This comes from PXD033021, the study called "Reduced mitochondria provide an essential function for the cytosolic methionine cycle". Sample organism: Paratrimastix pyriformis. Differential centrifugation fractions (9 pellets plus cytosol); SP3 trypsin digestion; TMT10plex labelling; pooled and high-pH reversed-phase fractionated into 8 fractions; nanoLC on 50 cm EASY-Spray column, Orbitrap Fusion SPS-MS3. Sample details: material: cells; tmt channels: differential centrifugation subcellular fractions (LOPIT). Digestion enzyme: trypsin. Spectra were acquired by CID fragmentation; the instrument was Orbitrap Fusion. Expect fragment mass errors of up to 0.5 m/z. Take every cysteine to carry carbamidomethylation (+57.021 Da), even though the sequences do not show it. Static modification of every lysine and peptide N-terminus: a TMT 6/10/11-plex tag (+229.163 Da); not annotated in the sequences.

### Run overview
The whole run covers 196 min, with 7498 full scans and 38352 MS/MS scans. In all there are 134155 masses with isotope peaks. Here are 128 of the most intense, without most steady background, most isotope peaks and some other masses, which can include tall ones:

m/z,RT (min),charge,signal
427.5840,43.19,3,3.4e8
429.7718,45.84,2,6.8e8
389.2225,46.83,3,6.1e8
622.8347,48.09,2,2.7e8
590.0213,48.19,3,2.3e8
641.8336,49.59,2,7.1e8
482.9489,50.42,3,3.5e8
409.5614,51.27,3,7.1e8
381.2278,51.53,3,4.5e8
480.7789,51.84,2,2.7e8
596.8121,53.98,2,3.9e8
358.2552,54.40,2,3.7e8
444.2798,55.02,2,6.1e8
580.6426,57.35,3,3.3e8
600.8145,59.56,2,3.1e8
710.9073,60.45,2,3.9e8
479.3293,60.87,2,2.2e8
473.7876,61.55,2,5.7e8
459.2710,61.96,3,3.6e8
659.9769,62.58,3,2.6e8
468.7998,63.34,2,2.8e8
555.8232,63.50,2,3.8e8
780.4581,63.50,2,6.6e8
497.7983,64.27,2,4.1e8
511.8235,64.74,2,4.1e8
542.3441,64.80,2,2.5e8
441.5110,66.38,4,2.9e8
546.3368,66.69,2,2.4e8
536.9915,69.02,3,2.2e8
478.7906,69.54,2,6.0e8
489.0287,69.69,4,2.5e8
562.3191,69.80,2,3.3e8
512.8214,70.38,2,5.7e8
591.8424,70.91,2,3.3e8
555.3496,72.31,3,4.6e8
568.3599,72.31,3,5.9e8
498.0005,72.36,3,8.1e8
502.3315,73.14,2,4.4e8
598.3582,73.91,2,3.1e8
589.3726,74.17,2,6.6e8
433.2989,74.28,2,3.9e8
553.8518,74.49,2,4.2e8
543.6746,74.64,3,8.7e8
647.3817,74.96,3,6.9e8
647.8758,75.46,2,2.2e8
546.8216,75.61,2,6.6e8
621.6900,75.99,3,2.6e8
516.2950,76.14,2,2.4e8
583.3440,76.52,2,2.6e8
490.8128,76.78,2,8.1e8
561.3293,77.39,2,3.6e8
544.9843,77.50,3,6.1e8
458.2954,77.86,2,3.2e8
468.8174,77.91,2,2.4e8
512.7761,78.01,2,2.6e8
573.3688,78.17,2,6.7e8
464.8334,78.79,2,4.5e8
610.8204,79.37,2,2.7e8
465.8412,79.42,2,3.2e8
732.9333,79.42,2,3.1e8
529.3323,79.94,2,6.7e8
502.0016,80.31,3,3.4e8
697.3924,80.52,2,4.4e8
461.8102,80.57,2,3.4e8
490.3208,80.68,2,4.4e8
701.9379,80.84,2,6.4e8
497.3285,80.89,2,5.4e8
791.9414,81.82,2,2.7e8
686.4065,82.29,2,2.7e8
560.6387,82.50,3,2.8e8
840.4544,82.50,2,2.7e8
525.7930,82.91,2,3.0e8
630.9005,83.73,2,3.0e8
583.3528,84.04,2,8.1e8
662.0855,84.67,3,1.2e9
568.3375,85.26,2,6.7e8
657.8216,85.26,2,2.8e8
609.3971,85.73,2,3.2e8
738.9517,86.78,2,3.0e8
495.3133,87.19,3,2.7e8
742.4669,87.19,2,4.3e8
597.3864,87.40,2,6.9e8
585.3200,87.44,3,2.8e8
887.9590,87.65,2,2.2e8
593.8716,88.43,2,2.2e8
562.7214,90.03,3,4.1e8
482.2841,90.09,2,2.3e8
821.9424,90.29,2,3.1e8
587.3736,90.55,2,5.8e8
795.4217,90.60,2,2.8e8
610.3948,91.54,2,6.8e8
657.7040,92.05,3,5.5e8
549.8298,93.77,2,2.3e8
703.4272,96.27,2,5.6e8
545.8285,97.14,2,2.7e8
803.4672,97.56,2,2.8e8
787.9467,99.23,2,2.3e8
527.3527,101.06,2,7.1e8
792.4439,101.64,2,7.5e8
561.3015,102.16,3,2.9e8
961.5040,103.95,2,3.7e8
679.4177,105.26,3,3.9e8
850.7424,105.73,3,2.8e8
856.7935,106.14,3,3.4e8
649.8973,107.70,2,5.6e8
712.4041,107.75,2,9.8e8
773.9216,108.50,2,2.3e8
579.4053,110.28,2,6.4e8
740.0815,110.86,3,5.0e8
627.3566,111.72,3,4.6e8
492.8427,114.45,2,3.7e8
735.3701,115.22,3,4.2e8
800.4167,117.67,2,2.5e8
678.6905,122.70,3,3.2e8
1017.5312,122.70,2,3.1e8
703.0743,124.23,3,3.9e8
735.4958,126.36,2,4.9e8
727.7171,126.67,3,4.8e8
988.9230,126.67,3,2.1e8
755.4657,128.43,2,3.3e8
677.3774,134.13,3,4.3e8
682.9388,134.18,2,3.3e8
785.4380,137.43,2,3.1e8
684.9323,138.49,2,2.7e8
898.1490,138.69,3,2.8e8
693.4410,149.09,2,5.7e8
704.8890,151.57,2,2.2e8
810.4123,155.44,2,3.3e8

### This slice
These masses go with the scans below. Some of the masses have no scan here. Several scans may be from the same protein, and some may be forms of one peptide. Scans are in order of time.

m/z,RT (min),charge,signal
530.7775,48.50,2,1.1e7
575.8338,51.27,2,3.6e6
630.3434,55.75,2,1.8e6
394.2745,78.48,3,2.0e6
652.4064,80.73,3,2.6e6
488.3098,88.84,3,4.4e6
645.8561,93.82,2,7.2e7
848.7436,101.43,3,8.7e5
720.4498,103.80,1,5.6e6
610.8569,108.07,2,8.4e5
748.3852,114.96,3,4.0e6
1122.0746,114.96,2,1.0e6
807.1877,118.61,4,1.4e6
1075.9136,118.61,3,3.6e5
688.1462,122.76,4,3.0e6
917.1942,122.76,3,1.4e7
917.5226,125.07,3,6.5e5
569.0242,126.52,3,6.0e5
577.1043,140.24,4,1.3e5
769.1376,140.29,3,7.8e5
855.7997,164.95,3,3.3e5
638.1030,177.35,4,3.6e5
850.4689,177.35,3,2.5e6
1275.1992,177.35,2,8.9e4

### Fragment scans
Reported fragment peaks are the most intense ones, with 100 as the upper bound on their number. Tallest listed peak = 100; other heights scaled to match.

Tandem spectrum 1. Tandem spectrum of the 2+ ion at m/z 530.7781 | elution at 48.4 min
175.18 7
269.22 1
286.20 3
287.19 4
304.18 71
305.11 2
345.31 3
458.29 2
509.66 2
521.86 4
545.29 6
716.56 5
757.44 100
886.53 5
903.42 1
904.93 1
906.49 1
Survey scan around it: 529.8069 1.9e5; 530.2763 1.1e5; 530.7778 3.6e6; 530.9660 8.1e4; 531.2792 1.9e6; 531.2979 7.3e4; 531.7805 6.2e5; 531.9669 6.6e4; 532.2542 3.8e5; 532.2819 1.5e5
Peak labels: y_1 +R (175.18), y_2 +E (304.18), y_6 (716.56), b_1 +D (345.31), b_2 +L (458.29), b_3 +S (545.29), b_5 +PD (757.44), b_6 +E (886.53), y_2-18 (286.20), y_2-17 (287.19), parent-18^2 (521.86)
Suggested sequence: DLSPDER
ID confidence: probable, 90%
Source protein: Nitroreductase family protein (PAPYR_8698, A0ABQ8UDK8)

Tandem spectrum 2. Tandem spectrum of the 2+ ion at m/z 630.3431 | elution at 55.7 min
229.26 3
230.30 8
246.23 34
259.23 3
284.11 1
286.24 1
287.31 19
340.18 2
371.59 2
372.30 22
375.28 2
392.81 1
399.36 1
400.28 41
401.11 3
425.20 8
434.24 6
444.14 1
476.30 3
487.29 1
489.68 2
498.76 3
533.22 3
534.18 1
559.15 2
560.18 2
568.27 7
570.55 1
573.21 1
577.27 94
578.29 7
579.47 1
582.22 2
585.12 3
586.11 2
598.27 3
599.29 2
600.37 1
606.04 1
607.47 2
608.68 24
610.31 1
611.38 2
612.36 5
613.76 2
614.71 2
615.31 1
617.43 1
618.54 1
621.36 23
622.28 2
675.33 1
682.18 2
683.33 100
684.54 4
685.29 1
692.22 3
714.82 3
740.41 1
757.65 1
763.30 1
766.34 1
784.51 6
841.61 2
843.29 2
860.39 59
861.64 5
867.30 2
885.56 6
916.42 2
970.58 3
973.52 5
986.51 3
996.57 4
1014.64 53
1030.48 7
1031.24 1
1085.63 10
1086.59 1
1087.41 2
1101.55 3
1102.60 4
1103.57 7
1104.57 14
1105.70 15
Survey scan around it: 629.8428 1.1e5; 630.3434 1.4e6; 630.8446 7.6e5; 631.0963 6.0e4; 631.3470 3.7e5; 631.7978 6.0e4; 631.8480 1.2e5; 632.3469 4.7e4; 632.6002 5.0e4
Peak labels: y_2 +AR (246.23), y_4 +TE (476.30), y_5 +T (577.27), y_6 +D (692.22), y_8 +PA (860.39), y_9 +L (973.52), b_1 +G (287.31), b_2 +L (400.28), b_4 +PA (568.27), b_5 +D (683.33), b_6 +T (784.51), b_7 +T (885.56), b_8 +E (1014.64), b_9 +A (1085.63), y_2-17 (229.26), b_8-18 (996.57), a_1 (259.23), a_2 (372.30), parent-18^2 (621.36), b_2 isotope (401.11), y_5 isotope (578.29), b_9 isotope (1086.59)
Suggested sequence: GLPADTTEAR
ID confidence: secure, 99%
Source protein: Ribosome production factor 1 (PAPYR_6219, A0ABQ8UI52)

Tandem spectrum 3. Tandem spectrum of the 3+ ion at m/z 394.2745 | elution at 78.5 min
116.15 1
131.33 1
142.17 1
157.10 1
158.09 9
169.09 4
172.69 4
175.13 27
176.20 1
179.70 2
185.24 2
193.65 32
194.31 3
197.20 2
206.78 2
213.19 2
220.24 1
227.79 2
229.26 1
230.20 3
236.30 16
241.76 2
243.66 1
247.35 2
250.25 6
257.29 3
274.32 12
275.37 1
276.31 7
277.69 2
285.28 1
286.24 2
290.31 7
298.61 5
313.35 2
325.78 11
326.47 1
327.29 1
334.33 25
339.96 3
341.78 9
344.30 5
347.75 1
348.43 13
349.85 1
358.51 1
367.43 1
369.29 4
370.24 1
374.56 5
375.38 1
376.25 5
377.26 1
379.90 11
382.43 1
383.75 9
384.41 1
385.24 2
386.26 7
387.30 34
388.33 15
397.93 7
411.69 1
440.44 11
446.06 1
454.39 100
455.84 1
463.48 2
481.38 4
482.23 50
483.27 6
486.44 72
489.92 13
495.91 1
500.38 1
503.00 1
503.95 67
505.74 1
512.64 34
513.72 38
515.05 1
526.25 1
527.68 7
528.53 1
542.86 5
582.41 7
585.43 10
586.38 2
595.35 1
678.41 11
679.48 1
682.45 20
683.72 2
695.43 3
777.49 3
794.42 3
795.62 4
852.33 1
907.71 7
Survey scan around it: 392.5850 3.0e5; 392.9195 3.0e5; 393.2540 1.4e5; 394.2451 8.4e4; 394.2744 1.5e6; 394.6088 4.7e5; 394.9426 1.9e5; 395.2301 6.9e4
Peak labels: y_1 +R (175.13), y_2 +V (274.32), y_3 +L (387.30), y_4 +V (486.44), y_5 +V (585.43), y_6 +P (682.45), y_6^2 (341.78), y_7 +L (795.62), b_1 +R (386.26), b_1^2 (193.65), b_2^2 +L (250.25), b_4 +PV (695.43), b_4^2 (348.43), b_5 +V (794.42), b_5^2 (397.93), b_6 +L (907.71), b_6^2 (454.39), b_7^2 +V (503.95), y_1-17 (158.09), y_3-18 (369.29), b_2-18 (481.38), y_3-18 isotope (370.24), y_5 isotope (586.38)
Suggested sequence: RLPVVLVR
ID confidence: secure, 99%
Source protein: U3 small nucleolar ribonucleoprotein IMP3 (PAPYR_6780, A0ABQ8UEH6)

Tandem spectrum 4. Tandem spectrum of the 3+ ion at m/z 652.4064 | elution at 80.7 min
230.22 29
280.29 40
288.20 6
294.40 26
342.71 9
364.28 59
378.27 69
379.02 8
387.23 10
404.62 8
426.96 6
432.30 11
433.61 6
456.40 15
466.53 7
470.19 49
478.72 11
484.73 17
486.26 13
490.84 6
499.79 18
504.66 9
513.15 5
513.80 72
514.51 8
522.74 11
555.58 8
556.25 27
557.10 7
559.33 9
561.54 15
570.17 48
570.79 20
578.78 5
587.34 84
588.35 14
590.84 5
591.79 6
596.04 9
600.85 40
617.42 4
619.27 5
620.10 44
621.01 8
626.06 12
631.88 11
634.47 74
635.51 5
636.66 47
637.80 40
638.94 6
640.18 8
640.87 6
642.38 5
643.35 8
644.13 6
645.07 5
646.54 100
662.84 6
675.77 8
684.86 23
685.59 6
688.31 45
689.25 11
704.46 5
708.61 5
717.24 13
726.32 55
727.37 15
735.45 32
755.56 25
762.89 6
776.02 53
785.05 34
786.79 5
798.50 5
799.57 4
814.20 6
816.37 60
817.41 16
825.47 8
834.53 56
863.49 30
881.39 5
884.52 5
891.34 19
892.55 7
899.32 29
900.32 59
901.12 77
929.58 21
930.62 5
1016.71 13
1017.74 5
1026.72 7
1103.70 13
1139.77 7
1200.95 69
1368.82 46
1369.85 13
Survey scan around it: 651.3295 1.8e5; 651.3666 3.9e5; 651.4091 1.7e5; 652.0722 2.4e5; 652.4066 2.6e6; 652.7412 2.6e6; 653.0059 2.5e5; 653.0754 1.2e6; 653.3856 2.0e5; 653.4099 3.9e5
Peak labels: y_2 +IR (288.20), y_3 +V (387.23), y_4 +V (486.26), y_6 +TT (688.31), y_7 +Q (816.37), y_8 +L (929.58), y_9 +S (1016.71), y_10 +S (1103.70), y_11^2 +P (600.85), y_12^2 +A (636.66), b_2^2 +KP (342.71), b_3 +A (755.56), b_3^2 (378.27), b_4^2 +P (426.96), b_5^2 +S (470.19), b_6 +S (1026.72), b_6^2 (513.80), b_7 +L (1139.77), b_7^2 (570.17), b_8^2 +Q (634.47), b_10^2 +TT (735.45), b_11^2 +V (785.05), b_12^2 +V (834.53), b_13^2 +I (891.34), y_8-18^2 (456.40), y_9-18^2 (499.79), b_7-18^2 (561.54), b_11-18^2 (776.02), b_12-18^2 (825.47), a_1 (559.33), b_1^2 or y_5^2 (294.40), y_5 or b_1 (587.34), y_13^2 or b_9^2 (684.86), y_13 or b_9 (1368.82), parent-18^3 (646.54), y_6 isotope (689.25), y_7 isotope (817.41), y_8 isotope (930.62), y_9 isotope (1017.74)
Suggested sequence: KPAPSSLQTTVVIR
ID confidence: secure, 99%
Source protein: Ribosome production factor 1 (PAPYR_6219, A0ABQ8UI52)

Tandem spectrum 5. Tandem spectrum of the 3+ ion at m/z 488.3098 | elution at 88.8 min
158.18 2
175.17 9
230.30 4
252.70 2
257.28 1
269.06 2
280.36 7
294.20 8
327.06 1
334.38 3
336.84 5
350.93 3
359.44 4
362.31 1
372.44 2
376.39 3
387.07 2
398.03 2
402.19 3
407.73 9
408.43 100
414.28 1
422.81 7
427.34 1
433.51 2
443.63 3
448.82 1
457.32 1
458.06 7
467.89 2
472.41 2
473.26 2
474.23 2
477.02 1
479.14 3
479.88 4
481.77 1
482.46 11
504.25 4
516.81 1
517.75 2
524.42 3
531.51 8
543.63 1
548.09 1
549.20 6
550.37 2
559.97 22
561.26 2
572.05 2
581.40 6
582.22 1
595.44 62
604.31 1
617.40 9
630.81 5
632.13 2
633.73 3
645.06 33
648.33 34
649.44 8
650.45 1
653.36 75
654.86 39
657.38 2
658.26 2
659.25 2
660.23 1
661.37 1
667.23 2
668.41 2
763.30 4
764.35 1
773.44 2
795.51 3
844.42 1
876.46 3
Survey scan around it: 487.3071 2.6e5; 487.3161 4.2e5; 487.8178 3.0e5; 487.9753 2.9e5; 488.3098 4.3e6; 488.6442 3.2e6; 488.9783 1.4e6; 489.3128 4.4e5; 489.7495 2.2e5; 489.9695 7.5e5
Peak labels: y_1 +R (175.17), y_4 +GAV (402.19), y_5 +F (549.20), y_6 +V (648.33), y_7 +D (763.30), y_8 +I (876.46), b_1^2 +K (294.20), b_3^2 +ID (408.43), b_5^2 +VF (531.51), b_6^2 +G (559.97), b_7^2 +A (595.44), b_8^2 +V (645.06), parent-18^3 (482.46), y_5 isotope (550.37), y_6 isotope (649.44), y_7 isotope (764.35)
Suggested sequence: KIDVFGAVR
ID confidence: secure, 99%
Source protein: Wiskott-Aldrich syndrome protein (PAPYR_4747, A0ABQ8UJ31)

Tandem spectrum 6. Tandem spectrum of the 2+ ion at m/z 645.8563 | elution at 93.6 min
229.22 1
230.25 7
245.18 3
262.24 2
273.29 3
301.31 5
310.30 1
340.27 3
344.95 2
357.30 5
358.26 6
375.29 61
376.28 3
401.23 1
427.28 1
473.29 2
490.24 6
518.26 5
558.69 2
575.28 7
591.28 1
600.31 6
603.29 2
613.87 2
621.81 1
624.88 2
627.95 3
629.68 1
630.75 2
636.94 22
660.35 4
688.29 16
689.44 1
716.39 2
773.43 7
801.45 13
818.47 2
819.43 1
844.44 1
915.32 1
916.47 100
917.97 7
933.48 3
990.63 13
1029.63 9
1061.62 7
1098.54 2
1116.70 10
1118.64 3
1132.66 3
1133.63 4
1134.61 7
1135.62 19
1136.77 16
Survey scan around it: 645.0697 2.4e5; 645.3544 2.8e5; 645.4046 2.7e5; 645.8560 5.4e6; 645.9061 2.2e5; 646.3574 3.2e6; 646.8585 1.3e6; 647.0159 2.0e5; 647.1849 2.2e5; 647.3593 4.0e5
Peak labels: y_3 +LSR (375.29), y_5 +LD (603.29), y_8 +CGL (933.48), y_9 +G (990.63), b_1 +A (301.31), b_3 +GC (518.26), b_4 +G (575.28), b_5 +L (688.29), b_6 +L (801.45), b_7 +D (916.47), b_8 +L (1029.63), b_9 +S (1116.70), y_2-17 (245.18), y_3-18 (357.30), y_4-17 (473.29), b_2-18 (340.27), b_9-18 (1098.54), a_1 (273.29), a_5 (660.35), parent-18^2 (636.94), y_3 isotope (376.28), b_5 isotope (689.44)
Suggested sequence: AGCGLLDLSR
ID confidence: secure, 99%
Source protein: Ribosome production factor 1 (PAPYR_6219, A0ABQ8UI52)

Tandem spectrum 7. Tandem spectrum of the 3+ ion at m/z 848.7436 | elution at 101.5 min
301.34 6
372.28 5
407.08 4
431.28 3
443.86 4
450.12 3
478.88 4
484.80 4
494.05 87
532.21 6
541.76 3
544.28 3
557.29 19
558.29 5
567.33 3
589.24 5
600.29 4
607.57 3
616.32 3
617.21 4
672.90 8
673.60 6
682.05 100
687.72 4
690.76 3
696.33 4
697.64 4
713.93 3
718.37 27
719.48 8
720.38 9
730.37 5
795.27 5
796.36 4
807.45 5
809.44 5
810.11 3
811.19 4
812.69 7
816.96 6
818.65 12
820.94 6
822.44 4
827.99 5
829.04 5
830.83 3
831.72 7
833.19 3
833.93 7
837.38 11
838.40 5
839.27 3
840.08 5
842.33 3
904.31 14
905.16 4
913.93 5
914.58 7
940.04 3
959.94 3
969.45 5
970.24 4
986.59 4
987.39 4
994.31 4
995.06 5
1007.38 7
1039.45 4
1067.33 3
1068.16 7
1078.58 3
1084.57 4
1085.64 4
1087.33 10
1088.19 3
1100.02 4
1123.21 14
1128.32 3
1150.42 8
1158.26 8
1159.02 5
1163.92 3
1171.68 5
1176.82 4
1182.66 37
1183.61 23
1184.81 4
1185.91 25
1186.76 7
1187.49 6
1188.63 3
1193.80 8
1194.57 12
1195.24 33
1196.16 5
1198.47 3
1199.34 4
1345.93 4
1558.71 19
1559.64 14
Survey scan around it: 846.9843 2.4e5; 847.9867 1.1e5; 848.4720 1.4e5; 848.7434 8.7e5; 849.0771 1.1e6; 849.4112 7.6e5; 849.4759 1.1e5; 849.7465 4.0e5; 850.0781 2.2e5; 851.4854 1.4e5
Peak labels: y_5 (557.29), y_9 (986.59), y_9^2 (494.05), y_12^2 +FND (682.05), y_14^2 +YD (820.94), y_15^2 +W (913.93), y_18^2 +CGE (1087.33), b_1 +A (301.34), b_2 +A (372.28), b_3 +C (532.21), b_4 +G (589.24), b_5 +E (718.37), b_6 +W (904.31), b_8 +YD (1182.66), b_11 +FND (1558.71), b_18^2 (1150.42), b_19^2 +A (1185.91), y_12-18^2 (672.90), y_5 isotope (558.29), b_5 isotope (719.48), b_6 isotope (905.16), b_8 isotope (1183.61), b_11 isotope (1559.64)
Suggested sequence: AACGEWYDFNDSSVRPITAR
ID confidence: secure, 99%
Source protein: Ubiquitin carboxyl-terminal hydrolase 7 (PAPYR_10420, A0ABQ8UAX6)

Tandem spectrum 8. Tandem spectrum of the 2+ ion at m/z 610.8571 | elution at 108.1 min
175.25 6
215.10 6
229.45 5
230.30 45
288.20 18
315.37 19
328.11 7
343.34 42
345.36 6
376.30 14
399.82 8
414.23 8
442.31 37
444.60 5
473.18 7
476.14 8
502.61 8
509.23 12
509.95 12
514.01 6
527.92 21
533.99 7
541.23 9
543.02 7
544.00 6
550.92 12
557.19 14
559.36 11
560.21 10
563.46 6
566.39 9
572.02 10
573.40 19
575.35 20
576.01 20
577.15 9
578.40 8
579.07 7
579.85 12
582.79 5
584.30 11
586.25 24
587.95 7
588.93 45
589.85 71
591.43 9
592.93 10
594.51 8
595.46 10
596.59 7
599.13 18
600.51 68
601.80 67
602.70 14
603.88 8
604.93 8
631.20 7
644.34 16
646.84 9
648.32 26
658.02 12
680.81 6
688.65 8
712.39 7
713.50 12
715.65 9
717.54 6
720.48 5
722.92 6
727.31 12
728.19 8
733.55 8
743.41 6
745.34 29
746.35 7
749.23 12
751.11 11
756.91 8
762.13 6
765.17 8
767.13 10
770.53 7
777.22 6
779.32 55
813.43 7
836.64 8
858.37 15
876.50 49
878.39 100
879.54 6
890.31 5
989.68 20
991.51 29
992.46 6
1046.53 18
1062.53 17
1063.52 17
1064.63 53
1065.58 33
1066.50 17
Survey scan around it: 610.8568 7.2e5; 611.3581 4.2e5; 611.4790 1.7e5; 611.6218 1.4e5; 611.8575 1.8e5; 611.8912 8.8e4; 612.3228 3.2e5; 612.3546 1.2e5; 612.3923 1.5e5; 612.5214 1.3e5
Peak labels: y_6 (648.32), y_7 +M (779.32), y_8 +V (878.39), b_1 +L (343.34), b_2 +V (442.31), b_3 +M (573.40), b_4 +A (644.34), b_5 +T (745.34), b_6 +M (876.50), b_7 +I (989.68), b_8 +G (1046.53), y_2-17 (215.10), y_3-17 (328.11), y_6-17 (631.20), b_6-18 (858.37), a_2 (414.23), parent-18^2 (601.80), b_5 isotope (746.35), y_8 isotope (879.54)
Suggested sequence: LVMATMIGR
ID confidence: secure, 99%
Source protein: Ubiquitin carboxyl-terminal hydrolase 7 (PAPYR_10420, A0ABQ8UAX6)

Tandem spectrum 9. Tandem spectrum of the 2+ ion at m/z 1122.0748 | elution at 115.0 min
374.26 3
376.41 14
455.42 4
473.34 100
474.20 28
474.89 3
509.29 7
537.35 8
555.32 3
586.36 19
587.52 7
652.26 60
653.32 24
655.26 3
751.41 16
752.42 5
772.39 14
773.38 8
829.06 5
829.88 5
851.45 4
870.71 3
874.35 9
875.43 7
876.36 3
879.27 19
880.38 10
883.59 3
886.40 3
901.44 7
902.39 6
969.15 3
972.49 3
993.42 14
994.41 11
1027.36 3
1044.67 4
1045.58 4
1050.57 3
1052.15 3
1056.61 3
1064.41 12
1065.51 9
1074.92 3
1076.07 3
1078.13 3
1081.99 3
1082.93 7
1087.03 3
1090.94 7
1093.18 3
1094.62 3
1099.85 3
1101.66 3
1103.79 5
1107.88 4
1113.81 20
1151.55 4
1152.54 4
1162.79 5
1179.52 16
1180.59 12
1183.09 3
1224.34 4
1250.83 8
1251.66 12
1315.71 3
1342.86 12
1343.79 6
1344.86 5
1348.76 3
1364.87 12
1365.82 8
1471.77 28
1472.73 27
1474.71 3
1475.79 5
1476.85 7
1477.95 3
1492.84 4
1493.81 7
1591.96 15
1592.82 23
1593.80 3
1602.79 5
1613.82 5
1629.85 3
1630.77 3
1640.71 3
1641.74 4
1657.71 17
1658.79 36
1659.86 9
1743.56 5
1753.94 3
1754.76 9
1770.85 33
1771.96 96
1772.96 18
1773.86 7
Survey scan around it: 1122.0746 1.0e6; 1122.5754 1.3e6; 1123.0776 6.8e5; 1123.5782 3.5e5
Peak labels: y_1 +K (376.41), y_2 +P (473.34), y_3 +L (586.36), y_4 +W (772.39), y_5 +E (901.44), y_6 +Y (1064.41), y_8 +GE (1250.83), y_9 +N (1364.87), y_10 +Q (1492.84), y_11 +V (1591.96), b_2 +GS (374.26), b_3 +Y (537.35), b_4 +D (652.26), b_5 +V (751.41), b_6 +Q (879.27), b_7 +N (993.42), b_8 +G (1050.57), b_9 +E (1179.52), b_10 +Y (1342.86), b_11 +E (1471.77), b_12 +W (1657.71), b_13 +L (1770.85), y_2-18 (455.42), y_5-18 (883.59), y_10-18 (1474.71), y_10-17 (1475.79), b_12-17 (1640.71), b_13-17 (1753.94), a_3 (509.29), a_6 (851.45), a_9 (1151.55), y_2 isotope (474.20), y_3 isotope (587.52), b_4 isotope (653.32), b_5 isotope (752.42), y_4 isotope (773.38), b_6 isotope (880.38), b_7 isotope (994.41), y_6 isotope (1065.51), b_9 isotope (1180.59), b_10 isotope (1343.79), y_9 isotope (1365.82), b_11 isotope (1472.73)
Suggested sequence: GSYDVQNGEYEWLPK
ID confidence: secure, 99%
Source protein: Ribosome production factor 1 (PAPYR_6219, A0ABQ8UI52)

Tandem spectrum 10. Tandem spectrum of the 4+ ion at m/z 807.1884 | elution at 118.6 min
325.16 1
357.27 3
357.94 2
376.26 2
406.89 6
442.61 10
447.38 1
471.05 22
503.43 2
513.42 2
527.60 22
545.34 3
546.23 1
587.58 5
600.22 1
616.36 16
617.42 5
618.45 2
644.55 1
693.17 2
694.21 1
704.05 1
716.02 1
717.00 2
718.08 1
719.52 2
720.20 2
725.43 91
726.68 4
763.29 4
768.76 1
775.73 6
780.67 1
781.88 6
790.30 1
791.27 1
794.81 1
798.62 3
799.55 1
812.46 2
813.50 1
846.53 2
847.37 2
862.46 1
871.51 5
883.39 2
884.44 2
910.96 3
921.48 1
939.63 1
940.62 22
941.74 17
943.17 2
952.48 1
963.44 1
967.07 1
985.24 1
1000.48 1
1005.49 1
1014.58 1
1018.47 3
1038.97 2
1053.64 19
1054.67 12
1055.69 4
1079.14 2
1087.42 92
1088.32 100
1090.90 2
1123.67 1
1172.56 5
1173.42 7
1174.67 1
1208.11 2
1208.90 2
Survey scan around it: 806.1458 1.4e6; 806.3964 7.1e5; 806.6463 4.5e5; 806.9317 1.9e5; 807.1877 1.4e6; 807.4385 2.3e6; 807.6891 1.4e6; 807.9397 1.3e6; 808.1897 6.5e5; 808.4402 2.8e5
Peak labels: y_11^2 (587.58), y_15^2 (846.53), y_16^2 +Q (910.96), y_19^2 +PQQ (1087.42), y_19^3 (725.43), b_3 +MAI (545.34), b_4 +A (616.36), b_5^2 +P (357.27), b_7^2 +VA (442.61), b_8 +G (940.62), b_8^2 (471.05), b_9 +I (1053.64), b_9^2 (527.60), b_3 isotope (546.23), b_4 isotope (617.42), b_8 isotope (941.74), b_9 isotope (1054.67)
Suggested sequence: MAIAPVAGIPQQQMQMQPAPVEHAVVVR
ID confidence: probable, 90%
Source protein: Ribosome production factor 1 (PAPYR_6219, A0ABQ8UI52)

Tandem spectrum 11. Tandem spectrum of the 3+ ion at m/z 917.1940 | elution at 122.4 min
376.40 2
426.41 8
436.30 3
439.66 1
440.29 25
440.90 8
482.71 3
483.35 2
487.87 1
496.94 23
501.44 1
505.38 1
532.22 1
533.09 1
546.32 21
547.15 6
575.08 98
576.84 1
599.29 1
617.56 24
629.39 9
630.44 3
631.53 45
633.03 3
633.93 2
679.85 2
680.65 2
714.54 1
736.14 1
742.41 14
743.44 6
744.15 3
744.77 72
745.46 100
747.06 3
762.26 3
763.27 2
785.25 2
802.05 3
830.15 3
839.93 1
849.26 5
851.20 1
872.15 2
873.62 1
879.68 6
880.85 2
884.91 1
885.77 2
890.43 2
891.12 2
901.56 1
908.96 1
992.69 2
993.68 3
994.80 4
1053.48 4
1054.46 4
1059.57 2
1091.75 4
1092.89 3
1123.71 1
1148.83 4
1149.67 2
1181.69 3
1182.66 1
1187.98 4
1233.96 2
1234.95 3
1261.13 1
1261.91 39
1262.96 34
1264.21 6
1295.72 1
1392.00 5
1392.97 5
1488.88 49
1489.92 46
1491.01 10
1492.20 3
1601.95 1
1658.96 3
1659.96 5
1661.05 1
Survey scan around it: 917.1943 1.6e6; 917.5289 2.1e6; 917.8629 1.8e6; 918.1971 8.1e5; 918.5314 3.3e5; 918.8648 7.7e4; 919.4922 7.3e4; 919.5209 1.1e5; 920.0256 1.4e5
Peak labels: y_5 (890.43), y_6 +Y (1053.48), y_7 +Q (1181.69), y_9 +PL (1392.00), y_10 +P (1488.88), y_12 +GI (1658.96), y_12^2 (830.15), b_4 (629.39), b_5 +I (742.41), b_6^2 +H (440.29), b_7 +L (992.69), b_7^2 (496.94), b_8 +V (1091.75), b_8^2 (546.32), b_9 +G (1148.83), b_9^2 (575.08), b_10 +I (1261.91), b_10^2 (631.53), b_14^2 (849.26), b_16^2 +YQ (994.80), b_19^2 +EQE (1187.98), b_2-18 (426.41), b_3-18 (483.35), y_10^2 or y_17-18^3 (744.77), b_4 isotope (630.44), b_5 isotope (743.44), b_8 isotope (1092.89), b_9 isotope (1149.67), y_7 isotope (1182.66), b_10 isotope (1262.96), y_9 isotope (1392.97), y_10 isotope (1489.92)
Suggested sequence: LTGQIHLVGIPPLQYQEQEK
ID confidence: secure, 99%
Source protein: Ribosome production factor 1 (PAPYR_6219, A0ABQ8UI52)

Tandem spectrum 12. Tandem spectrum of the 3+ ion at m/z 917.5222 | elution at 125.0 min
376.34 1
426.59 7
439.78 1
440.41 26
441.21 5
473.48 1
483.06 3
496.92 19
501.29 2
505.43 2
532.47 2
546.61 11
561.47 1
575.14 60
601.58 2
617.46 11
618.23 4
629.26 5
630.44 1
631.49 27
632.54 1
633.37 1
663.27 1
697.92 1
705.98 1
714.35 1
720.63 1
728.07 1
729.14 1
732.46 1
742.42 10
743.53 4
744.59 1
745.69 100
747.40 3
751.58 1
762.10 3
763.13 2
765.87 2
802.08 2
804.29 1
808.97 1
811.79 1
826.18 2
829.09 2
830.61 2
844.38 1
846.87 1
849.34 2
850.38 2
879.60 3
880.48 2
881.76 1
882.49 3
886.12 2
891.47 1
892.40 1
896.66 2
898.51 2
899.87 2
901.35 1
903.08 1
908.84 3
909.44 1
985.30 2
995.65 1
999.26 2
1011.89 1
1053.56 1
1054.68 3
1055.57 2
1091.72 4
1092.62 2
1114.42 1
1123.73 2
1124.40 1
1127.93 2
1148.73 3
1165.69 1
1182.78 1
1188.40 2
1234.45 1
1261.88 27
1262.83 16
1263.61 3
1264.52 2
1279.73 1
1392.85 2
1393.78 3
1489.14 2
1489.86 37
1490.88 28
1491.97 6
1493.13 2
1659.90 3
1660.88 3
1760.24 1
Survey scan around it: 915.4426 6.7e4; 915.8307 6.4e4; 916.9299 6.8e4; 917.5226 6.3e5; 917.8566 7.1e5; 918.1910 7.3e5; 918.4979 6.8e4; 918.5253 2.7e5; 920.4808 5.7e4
Compared with scan 11, this peptide measures about 0.98 Da heavier. Recurring here: that scan's b_8, b_8^2, b_9, b_9^2, b_10, b_10^2, b_14^2 and y_12^2.
Peak labels: y_6 (1054.68), y_10 (1489.86), y_10^2 (745.69), y_12 +GI (1659.90), y_12^2 (830.61), b_5 (742.42), b_6 +H (879.60), b_6^2 (440.41), b_7^2 +L (496.92), b_8 +V (1091.72), b_8^2 (546.61), b_9 +G (1148.73), b_9^2 (575.14), b_10 +I (1261.88), b_10^2 (631.49), b_14^2 (849.34), b_18^2 (1123.73), b_5 isotope (743.53), b_6 isotope (880.48), y_6 isotope (1055.57), b_8 isotope (1092.62), b_10 isotope (1262.83), y_10 isotope (1490.88), y_12 isotope (1660.88)
Suggested sequence: LTGQIHLVGIPPLQYQ[Deamidated]EQEK
ID confidence: favoured, 80%
Lower-ranked matches: LTGQIHLVGIPPLQYQEQ[Deamidated]EK - outside chance, 10%; LTGQIHLVGIPPLQ[Deamidated]YQEQEK - outside chance, 10%
The fragments leave the site open.
Source protein: Ribosome production factor 1 (PAPYR_6219, A0ABQ8UI52)

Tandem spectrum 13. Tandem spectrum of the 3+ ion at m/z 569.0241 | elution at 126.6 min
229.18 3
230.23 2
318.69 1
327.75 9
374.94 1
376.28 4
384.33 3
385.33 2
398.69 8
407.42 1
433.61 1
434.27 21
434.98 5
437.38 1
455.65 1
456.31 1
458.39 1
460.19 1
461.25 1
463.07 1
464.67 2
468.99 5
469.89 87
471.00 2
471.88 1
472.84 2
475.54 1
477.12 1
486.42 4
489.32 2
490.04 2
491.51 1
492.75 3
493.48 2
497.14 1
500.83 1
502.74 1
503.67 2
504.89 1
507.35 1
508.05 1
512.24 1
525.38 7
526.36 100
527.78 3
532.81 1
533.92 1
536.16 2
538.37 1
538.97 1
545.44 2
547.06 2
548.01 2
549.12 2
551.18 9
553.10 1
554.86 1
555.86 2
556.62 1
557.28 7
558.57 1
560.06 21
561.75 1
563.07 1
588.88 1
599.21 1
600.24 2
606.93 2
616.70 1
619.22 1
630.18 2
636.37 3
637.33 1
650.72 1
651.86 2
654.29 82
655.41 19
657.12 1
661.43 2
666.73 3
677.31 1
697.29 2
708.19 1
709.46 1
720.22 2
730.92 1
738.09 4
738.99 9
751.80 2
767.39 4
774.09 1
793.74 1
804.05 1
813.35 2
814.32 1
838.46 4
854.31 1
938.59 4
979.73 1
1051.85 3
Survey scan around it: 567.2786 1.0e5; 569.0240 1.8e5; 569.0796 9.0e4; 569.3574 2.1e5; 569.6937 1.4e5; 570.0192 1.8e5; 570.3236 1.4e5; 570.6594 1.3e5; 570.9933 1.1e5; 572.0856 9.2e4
Peak labels: y_5 (557.28), y_6 +P (654.29), y_6^2 (327.75), y_7 +L (767.39), y_7^2 (384.33), y_8 +A (838.46), b_7^2 (434.27), b_8 +A (938.59), b_8^2 (469.89), b_9^2 +L (526.36), y_6-18 (636.37), b_12-18^2 (651.86), y_6-18 isotope (637.33), y_6 isotope (655.41)
Suggested sequence: TVPAVVAALPTAPLR
ID confidence: secure, 99%
Source protein: Ribosome production factor 1 (PAPYR_6219, A0ABQ8UI52)

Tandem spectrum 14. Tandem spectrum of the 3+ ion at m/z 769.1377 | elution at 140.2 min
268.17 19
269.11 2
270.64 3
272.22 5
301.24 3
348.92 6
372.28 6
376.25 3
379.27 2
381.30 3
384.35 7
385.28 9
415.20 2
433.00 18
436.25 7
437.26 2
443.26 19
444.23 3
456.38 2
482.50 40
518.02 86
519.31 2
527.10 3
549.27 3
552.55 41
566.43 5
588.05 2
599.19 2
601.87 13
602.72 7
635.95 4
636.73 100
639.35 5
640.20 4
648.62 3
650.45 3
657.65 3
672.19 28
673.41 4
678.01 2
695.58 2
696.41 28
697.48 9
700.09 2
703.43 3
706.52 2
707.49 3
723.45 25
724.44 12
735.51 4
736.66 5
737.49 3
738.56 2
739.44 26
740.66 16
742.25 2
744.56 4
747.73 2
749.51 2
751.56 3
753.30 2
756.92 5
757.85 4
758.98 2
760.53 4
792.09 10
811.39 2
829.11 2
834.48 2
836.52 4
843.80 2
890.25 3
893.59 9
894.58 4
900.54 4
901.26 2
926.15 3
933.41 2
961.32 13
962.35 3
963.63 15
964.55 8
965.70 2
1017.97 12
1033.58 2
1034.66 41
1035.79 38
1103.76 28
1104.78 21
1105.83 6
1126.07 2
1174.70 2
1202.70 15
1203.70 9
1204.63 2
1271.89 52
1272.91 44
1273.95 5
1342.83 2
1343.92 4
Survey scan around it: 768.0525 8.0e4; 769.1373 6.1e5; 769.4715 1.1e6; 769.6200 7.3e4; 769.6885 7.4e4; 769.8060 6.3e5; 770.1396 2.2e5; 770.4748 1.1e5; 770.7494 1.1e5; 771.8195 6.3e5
Peak labels: y_2 +PR (272.22), y_3 +L (385.28), y_4 +A (456.38), y_7 +PVA (723.45), y_8 +L (836.52), y_9 +G (893.59), y_11 +PI (1103.76), y_11^2 (552.55), y_12 +A (1174.70), y_12^2 (588.05), y_13 +P (1271.89), y_13^2 (636.73), y_14 +A (1342.83), y_14^2 (672.19), b_1 +A (301.24), b_2 +A (372.28), b_3 +A (443.26), b_5 +PV (639.35), b_6 +G (696.41), b_8^2 +AP (433.00), b_9 +V (963.63), b_9^2 (482.50), b_10 +A (1034.66), b_10^2 (518.02), b_11^2 +P (566.43), b_12 +A (1202.70), b_12^2 (601.87), b_13^2 +P (650.45), b_15^2 +IG (735.51), b_16^2 +L (792.09), b_20^2 (961.32), b_21^2 +L (1017.97), b_7-18 (749.51), a_7 (739.44), b_3 isotope (444.23), b_6 isotope (697.48), y_7 isotope (724.44), y_9 isotope (894.58), b_9 isotope (964.55), y_11 isotope (1104.78), b_12 isotope (1203.70), y_13 isotope (1272.91)
Suggested sequence: AAAPVGAPVAPAPIGLPVAALPR
ID confidence: secure, 99%
Source protein: Ribosome production factor 1 (PAPYR_6219, A0ABQ8UI52)

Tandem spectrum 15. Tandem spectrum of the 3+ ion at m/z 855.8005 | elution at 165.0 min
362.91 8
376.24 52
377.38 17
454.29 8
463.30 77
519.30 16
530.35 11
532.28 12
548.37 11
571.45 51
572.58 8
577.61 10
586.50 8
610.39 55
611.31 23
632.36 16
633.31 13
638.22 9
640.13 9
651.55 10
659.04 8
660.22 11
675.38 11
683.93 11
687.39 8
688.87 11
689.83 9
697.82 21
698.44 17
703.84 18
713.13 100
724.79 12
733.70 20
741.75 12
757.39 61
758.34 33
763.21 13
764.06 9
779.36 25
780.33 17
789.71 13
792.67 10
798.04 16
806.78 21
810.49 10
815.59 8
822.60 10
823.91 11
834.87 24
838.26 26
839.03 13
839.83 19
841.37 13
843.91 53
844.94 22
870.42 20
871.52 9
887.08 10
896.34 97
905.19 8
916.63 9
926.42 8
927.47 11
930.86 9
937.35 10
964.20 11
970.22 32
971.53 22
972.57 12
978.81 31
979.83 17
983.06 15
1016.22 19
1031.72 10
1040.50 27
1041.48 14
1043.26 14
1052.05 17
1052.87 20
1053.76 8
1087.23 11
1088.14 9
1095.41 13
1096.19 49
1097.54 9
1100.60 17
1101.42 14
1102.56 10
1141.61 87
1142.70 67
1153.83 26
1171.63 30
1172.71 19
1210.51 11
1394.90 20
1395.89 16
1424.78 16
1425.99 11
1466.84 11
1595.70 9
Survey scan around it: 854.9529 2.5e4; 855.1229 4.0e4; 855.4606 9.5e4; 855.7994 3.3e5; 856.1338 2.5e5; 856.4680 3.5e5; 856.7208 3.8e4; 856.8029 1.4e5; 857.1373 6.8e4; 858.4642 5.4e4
Peak labels: y_1 +K (376.24), y_2 +S (463.30), y_3 +F (610.39), y_4 +M[Oxidation] (757.39), y_5 +I (870.42), y_6 +T (971.53), y_7 +E (1100.60), y_8 +A (1171.63), y_8^2 (586.50), y_11 +PGV (1424.78), y_11^2 (713.13), y_17^2 (1097.54), b_3 +AAF (519.30), b_4 +L (632.36), b_5 +F (779.36), b_7 +FN (1040.50), b_8 +T (1141.61), b_8^2 (571.45), b_11^2 +PGV (697.82), b_13^2 +AE (798.04), b_15^2 +TI (905.19), b_16^2 +M[Oxidation] (978.81), b_17^2 +F (1052.05), y_1 isotope (377.38), y_3 isotope (611.31), y_4 isotope (758.34), y_5 isotope (871.52), y_6 isotope (972.57), b_7 isotope (1041.48), y_7 isotope (1101.42), b_8 isotope (1142.70), y_8 isotope (1172.71)
Suggested sequence: AAFLFFNTPGVAETIM[Oxidation]FSK
ID confidence: secure, 99%
Source protein: Ribosome production factor 1 (PAPYR_6219, A0ABQ8UI52)

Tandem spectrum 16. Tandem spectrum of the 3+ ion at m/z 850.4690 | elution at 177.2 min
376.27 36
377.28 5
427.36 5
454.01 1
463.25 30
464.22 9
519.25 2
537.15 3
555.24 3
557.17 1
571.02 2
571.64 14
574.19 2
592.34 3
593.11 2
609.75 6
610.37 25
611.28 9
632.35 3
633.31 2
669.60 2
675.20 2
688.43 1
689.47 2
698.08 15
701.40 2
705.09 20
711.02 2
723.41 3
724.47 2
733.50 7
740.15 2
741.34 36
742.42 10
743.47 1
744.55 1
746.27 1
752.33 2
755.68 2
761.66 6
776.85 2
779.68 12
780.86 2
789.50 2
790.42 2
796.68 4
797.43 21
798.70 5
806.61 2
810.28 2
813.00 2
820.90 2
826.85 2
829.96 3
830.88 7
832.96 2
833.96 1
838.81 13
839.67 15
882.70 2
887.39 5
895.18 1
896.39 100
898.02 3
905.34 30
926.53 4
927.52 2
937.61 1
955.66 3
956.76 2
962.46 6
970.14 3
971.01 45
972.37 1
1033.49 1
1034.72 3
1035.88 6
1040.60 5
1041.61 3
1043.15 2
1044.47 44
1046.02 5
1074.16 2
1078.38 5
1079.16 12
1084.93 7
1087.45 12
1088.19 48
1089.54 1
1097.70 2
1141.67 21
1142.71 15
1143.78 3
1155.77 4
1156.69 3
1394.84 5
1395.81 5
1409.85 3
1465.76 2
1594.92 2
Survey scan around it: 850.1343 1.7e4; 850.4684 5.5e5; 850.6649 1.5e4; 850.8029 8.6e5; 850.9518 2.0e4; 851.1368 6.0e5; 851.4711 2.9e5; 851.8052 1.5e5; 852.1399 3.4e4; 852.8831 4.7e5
Relative to scan 15, the neutral mass is about 15.99 Da lighter. Shared peaks include scan 15's b_7, b_8, b_8^2, b_11^2, b_15^2, y_1, y_2 and y_3. Shifted by that mass, divided by the ion's charge: scan 15's b_16^2 to 971.01, b_17^2 to 1044.47, y_4 to 741.34, y_6 to 955.66, y_8 to 1155.77.
Peak labels: y_1 +K (376.27), y_2 +S (463.25), y_3 +F (610.37), y_4 +M (741.34), y_6 +TI (955.66), y_8 +AE (1155.77), y_11^2 +PGV (705.09), b_4 (632.35), b_5 +F (779.68), b_6 +F (926.53), b_7 +N (1040.60), b_8 +T (1141.67), b_8^2 (571.64), b_11 +PGV (1394.84), b_11^2 (698.08), b_12^2 +A (733.50), b_15^2 +ETI (905.34), b_16^2 +M (971.01), b_17^2 +F (1044.47), b_18^2 +S (1087.45), y_3-18 (592.34), y_4-18 (723.41), b_14-18^2 (839.67), b_15-18^2 (896.39), y_1 isotope (377.28), y_2 isotope (464.22), y_3 isotope (611.28), y_4-18 isotope (724.47), y_4 isotope (742.42), b_5 isotope (780.86), b_6 isotope (927.52), y_6 isotope (956.76), b_7 isotope (1041.61), b_8 isotope (1142.71), y_8 isotope (1156.69), b_11 isotope (1395.81)
Suggested sequence: AAFLFFNTPGVAETIMFSK
ID confidence: secure, 99%
Source protein: Ribosome production factor 1 (PAPYR_6219, A0ABQ8UI52)

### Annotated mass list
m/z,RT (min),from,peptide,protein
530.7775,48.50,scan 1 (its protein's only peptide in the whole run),DLSPDER,Nitroreductase family protein (A0ABQ8UDK8) (rests on one peptide)
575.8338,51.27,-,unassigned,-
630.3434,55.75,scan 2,GLPADTTEAR,Ribosome production factor 1 (A0ABQ8UI52)
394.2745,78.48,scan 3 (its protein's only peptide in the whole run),RLPVVLVR,U3 small nucleolar ribonucleoprotein IMP3 (A0ABQ8UEH6) (rests on one peptide)
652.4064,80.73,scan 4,KPAPSSLQTTVVIR,Ribosome production factor 1 (A0ABQ8UI52)
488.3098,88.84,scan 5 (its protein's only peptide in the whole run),KIDVFGAVR,Wiskott-Aldrich syndrome protein (A0ABQ8UJ31) (rests on one peptide)
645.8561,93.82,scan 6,AGCGLLDLSR,Ribosome production factor 1 (A0ABQ8UI52)
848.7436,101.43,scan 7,AACGEWYDFNDSSVRPITAR,Ubiquitin carboxyl-terminal hydrolase 7 (A0ABQ8UAX6)
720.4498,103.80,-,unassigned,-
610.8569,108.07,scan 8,LVMATMIGR,Ubiquitin carboxyl-terminal hydrolase 7 (A0ABQ8UAX6)
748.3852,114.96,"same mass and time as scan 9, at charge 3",GSYDVQNGEYEWLPK,Ribosome production factor 1 (A0ABQ8UI52)
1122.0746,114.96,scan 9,GSYDVQNGEYEWLPK,Ribosome production factor 1 (A0ABQ8UI52)
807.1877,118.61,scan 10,MAIAPVAGIPQQQMQMQPAPVEHAVVVR,Ribosome production factor 1 (A0ABQ8UI52)
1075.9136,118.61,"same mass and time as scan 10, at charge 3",MAIAPVAGIPQQQMQMQPAPVEHAVVVR,Ribosome production factor 1 (A0ABQ8UI52)
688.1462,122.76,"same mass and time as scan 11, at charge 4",LTGQIHLVGIPPLQYQEQEK,Ribosome production factor 1 (A0ABQ8UI52)
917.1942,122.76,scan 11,LTGQIHLVGIPPLQYQEQEK,Ribosome production factor 1 (A0ABQ8UI52)
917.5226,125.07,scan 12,LTGQIHLVGIPPLQYQ[Deamidated]EQEK (site uncertain),Ribosome production factor 1 (A0ABQ8UI52)
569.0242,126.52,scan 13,TVPAVVAALPTAPLR,Ribosome production factor 1 (A0ABQ8UI52)
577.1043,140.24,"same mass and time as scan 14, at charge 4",AAAPVGAPVAPAPIGLPVAALPR,Ribosome production factor 1 (A0ABQ8UI52)
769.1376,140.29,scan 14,AAAPVGAPVAPAPIGLPVAALPR,Ribosome production factor 1 (A0ABQ8UI52)
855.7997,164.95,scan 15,AAFLFFNTPGVAETIM[Oxidation]FSK,Ribosome production factor 1 (A0ABQ8UI52)
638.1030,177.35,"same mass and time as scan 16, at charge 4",AAFLFFNTPGVAETIMFSK,Ribosome production factor 1 (A0ABQ8UI52)
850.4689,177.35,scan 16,AAFLFFNTPGVAETIMFSK,Ribosome production factor 1 (A0ABQ8UI52)
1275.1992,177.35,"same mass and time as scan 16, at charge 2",AAFLFFNTPGVAETIMFSK,Ribosome production factor 1 (A0ABQ8UI52)

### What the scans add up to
- Scans 2, 4, 6, 9, 10, 11, 12, 13, 14, 15 and 16: 9 peptides of Ribosome production factor 1 (PAPYR_6219, A0ABQ8UI52). These scans cover residues 262-276, 328-346, 363-386, 465-487, 497-524, 584-603, 646-660 and 726-735 of its 1488 residues.
- Scans 7 and 8: 2 peptides of Ubiquitin carboxyl-terminal hydrolase 7 (PAPYR_10420, A0ABQ8UAX6). These scans cover residues 734-753 and 1220-1228 of its 1661 residues.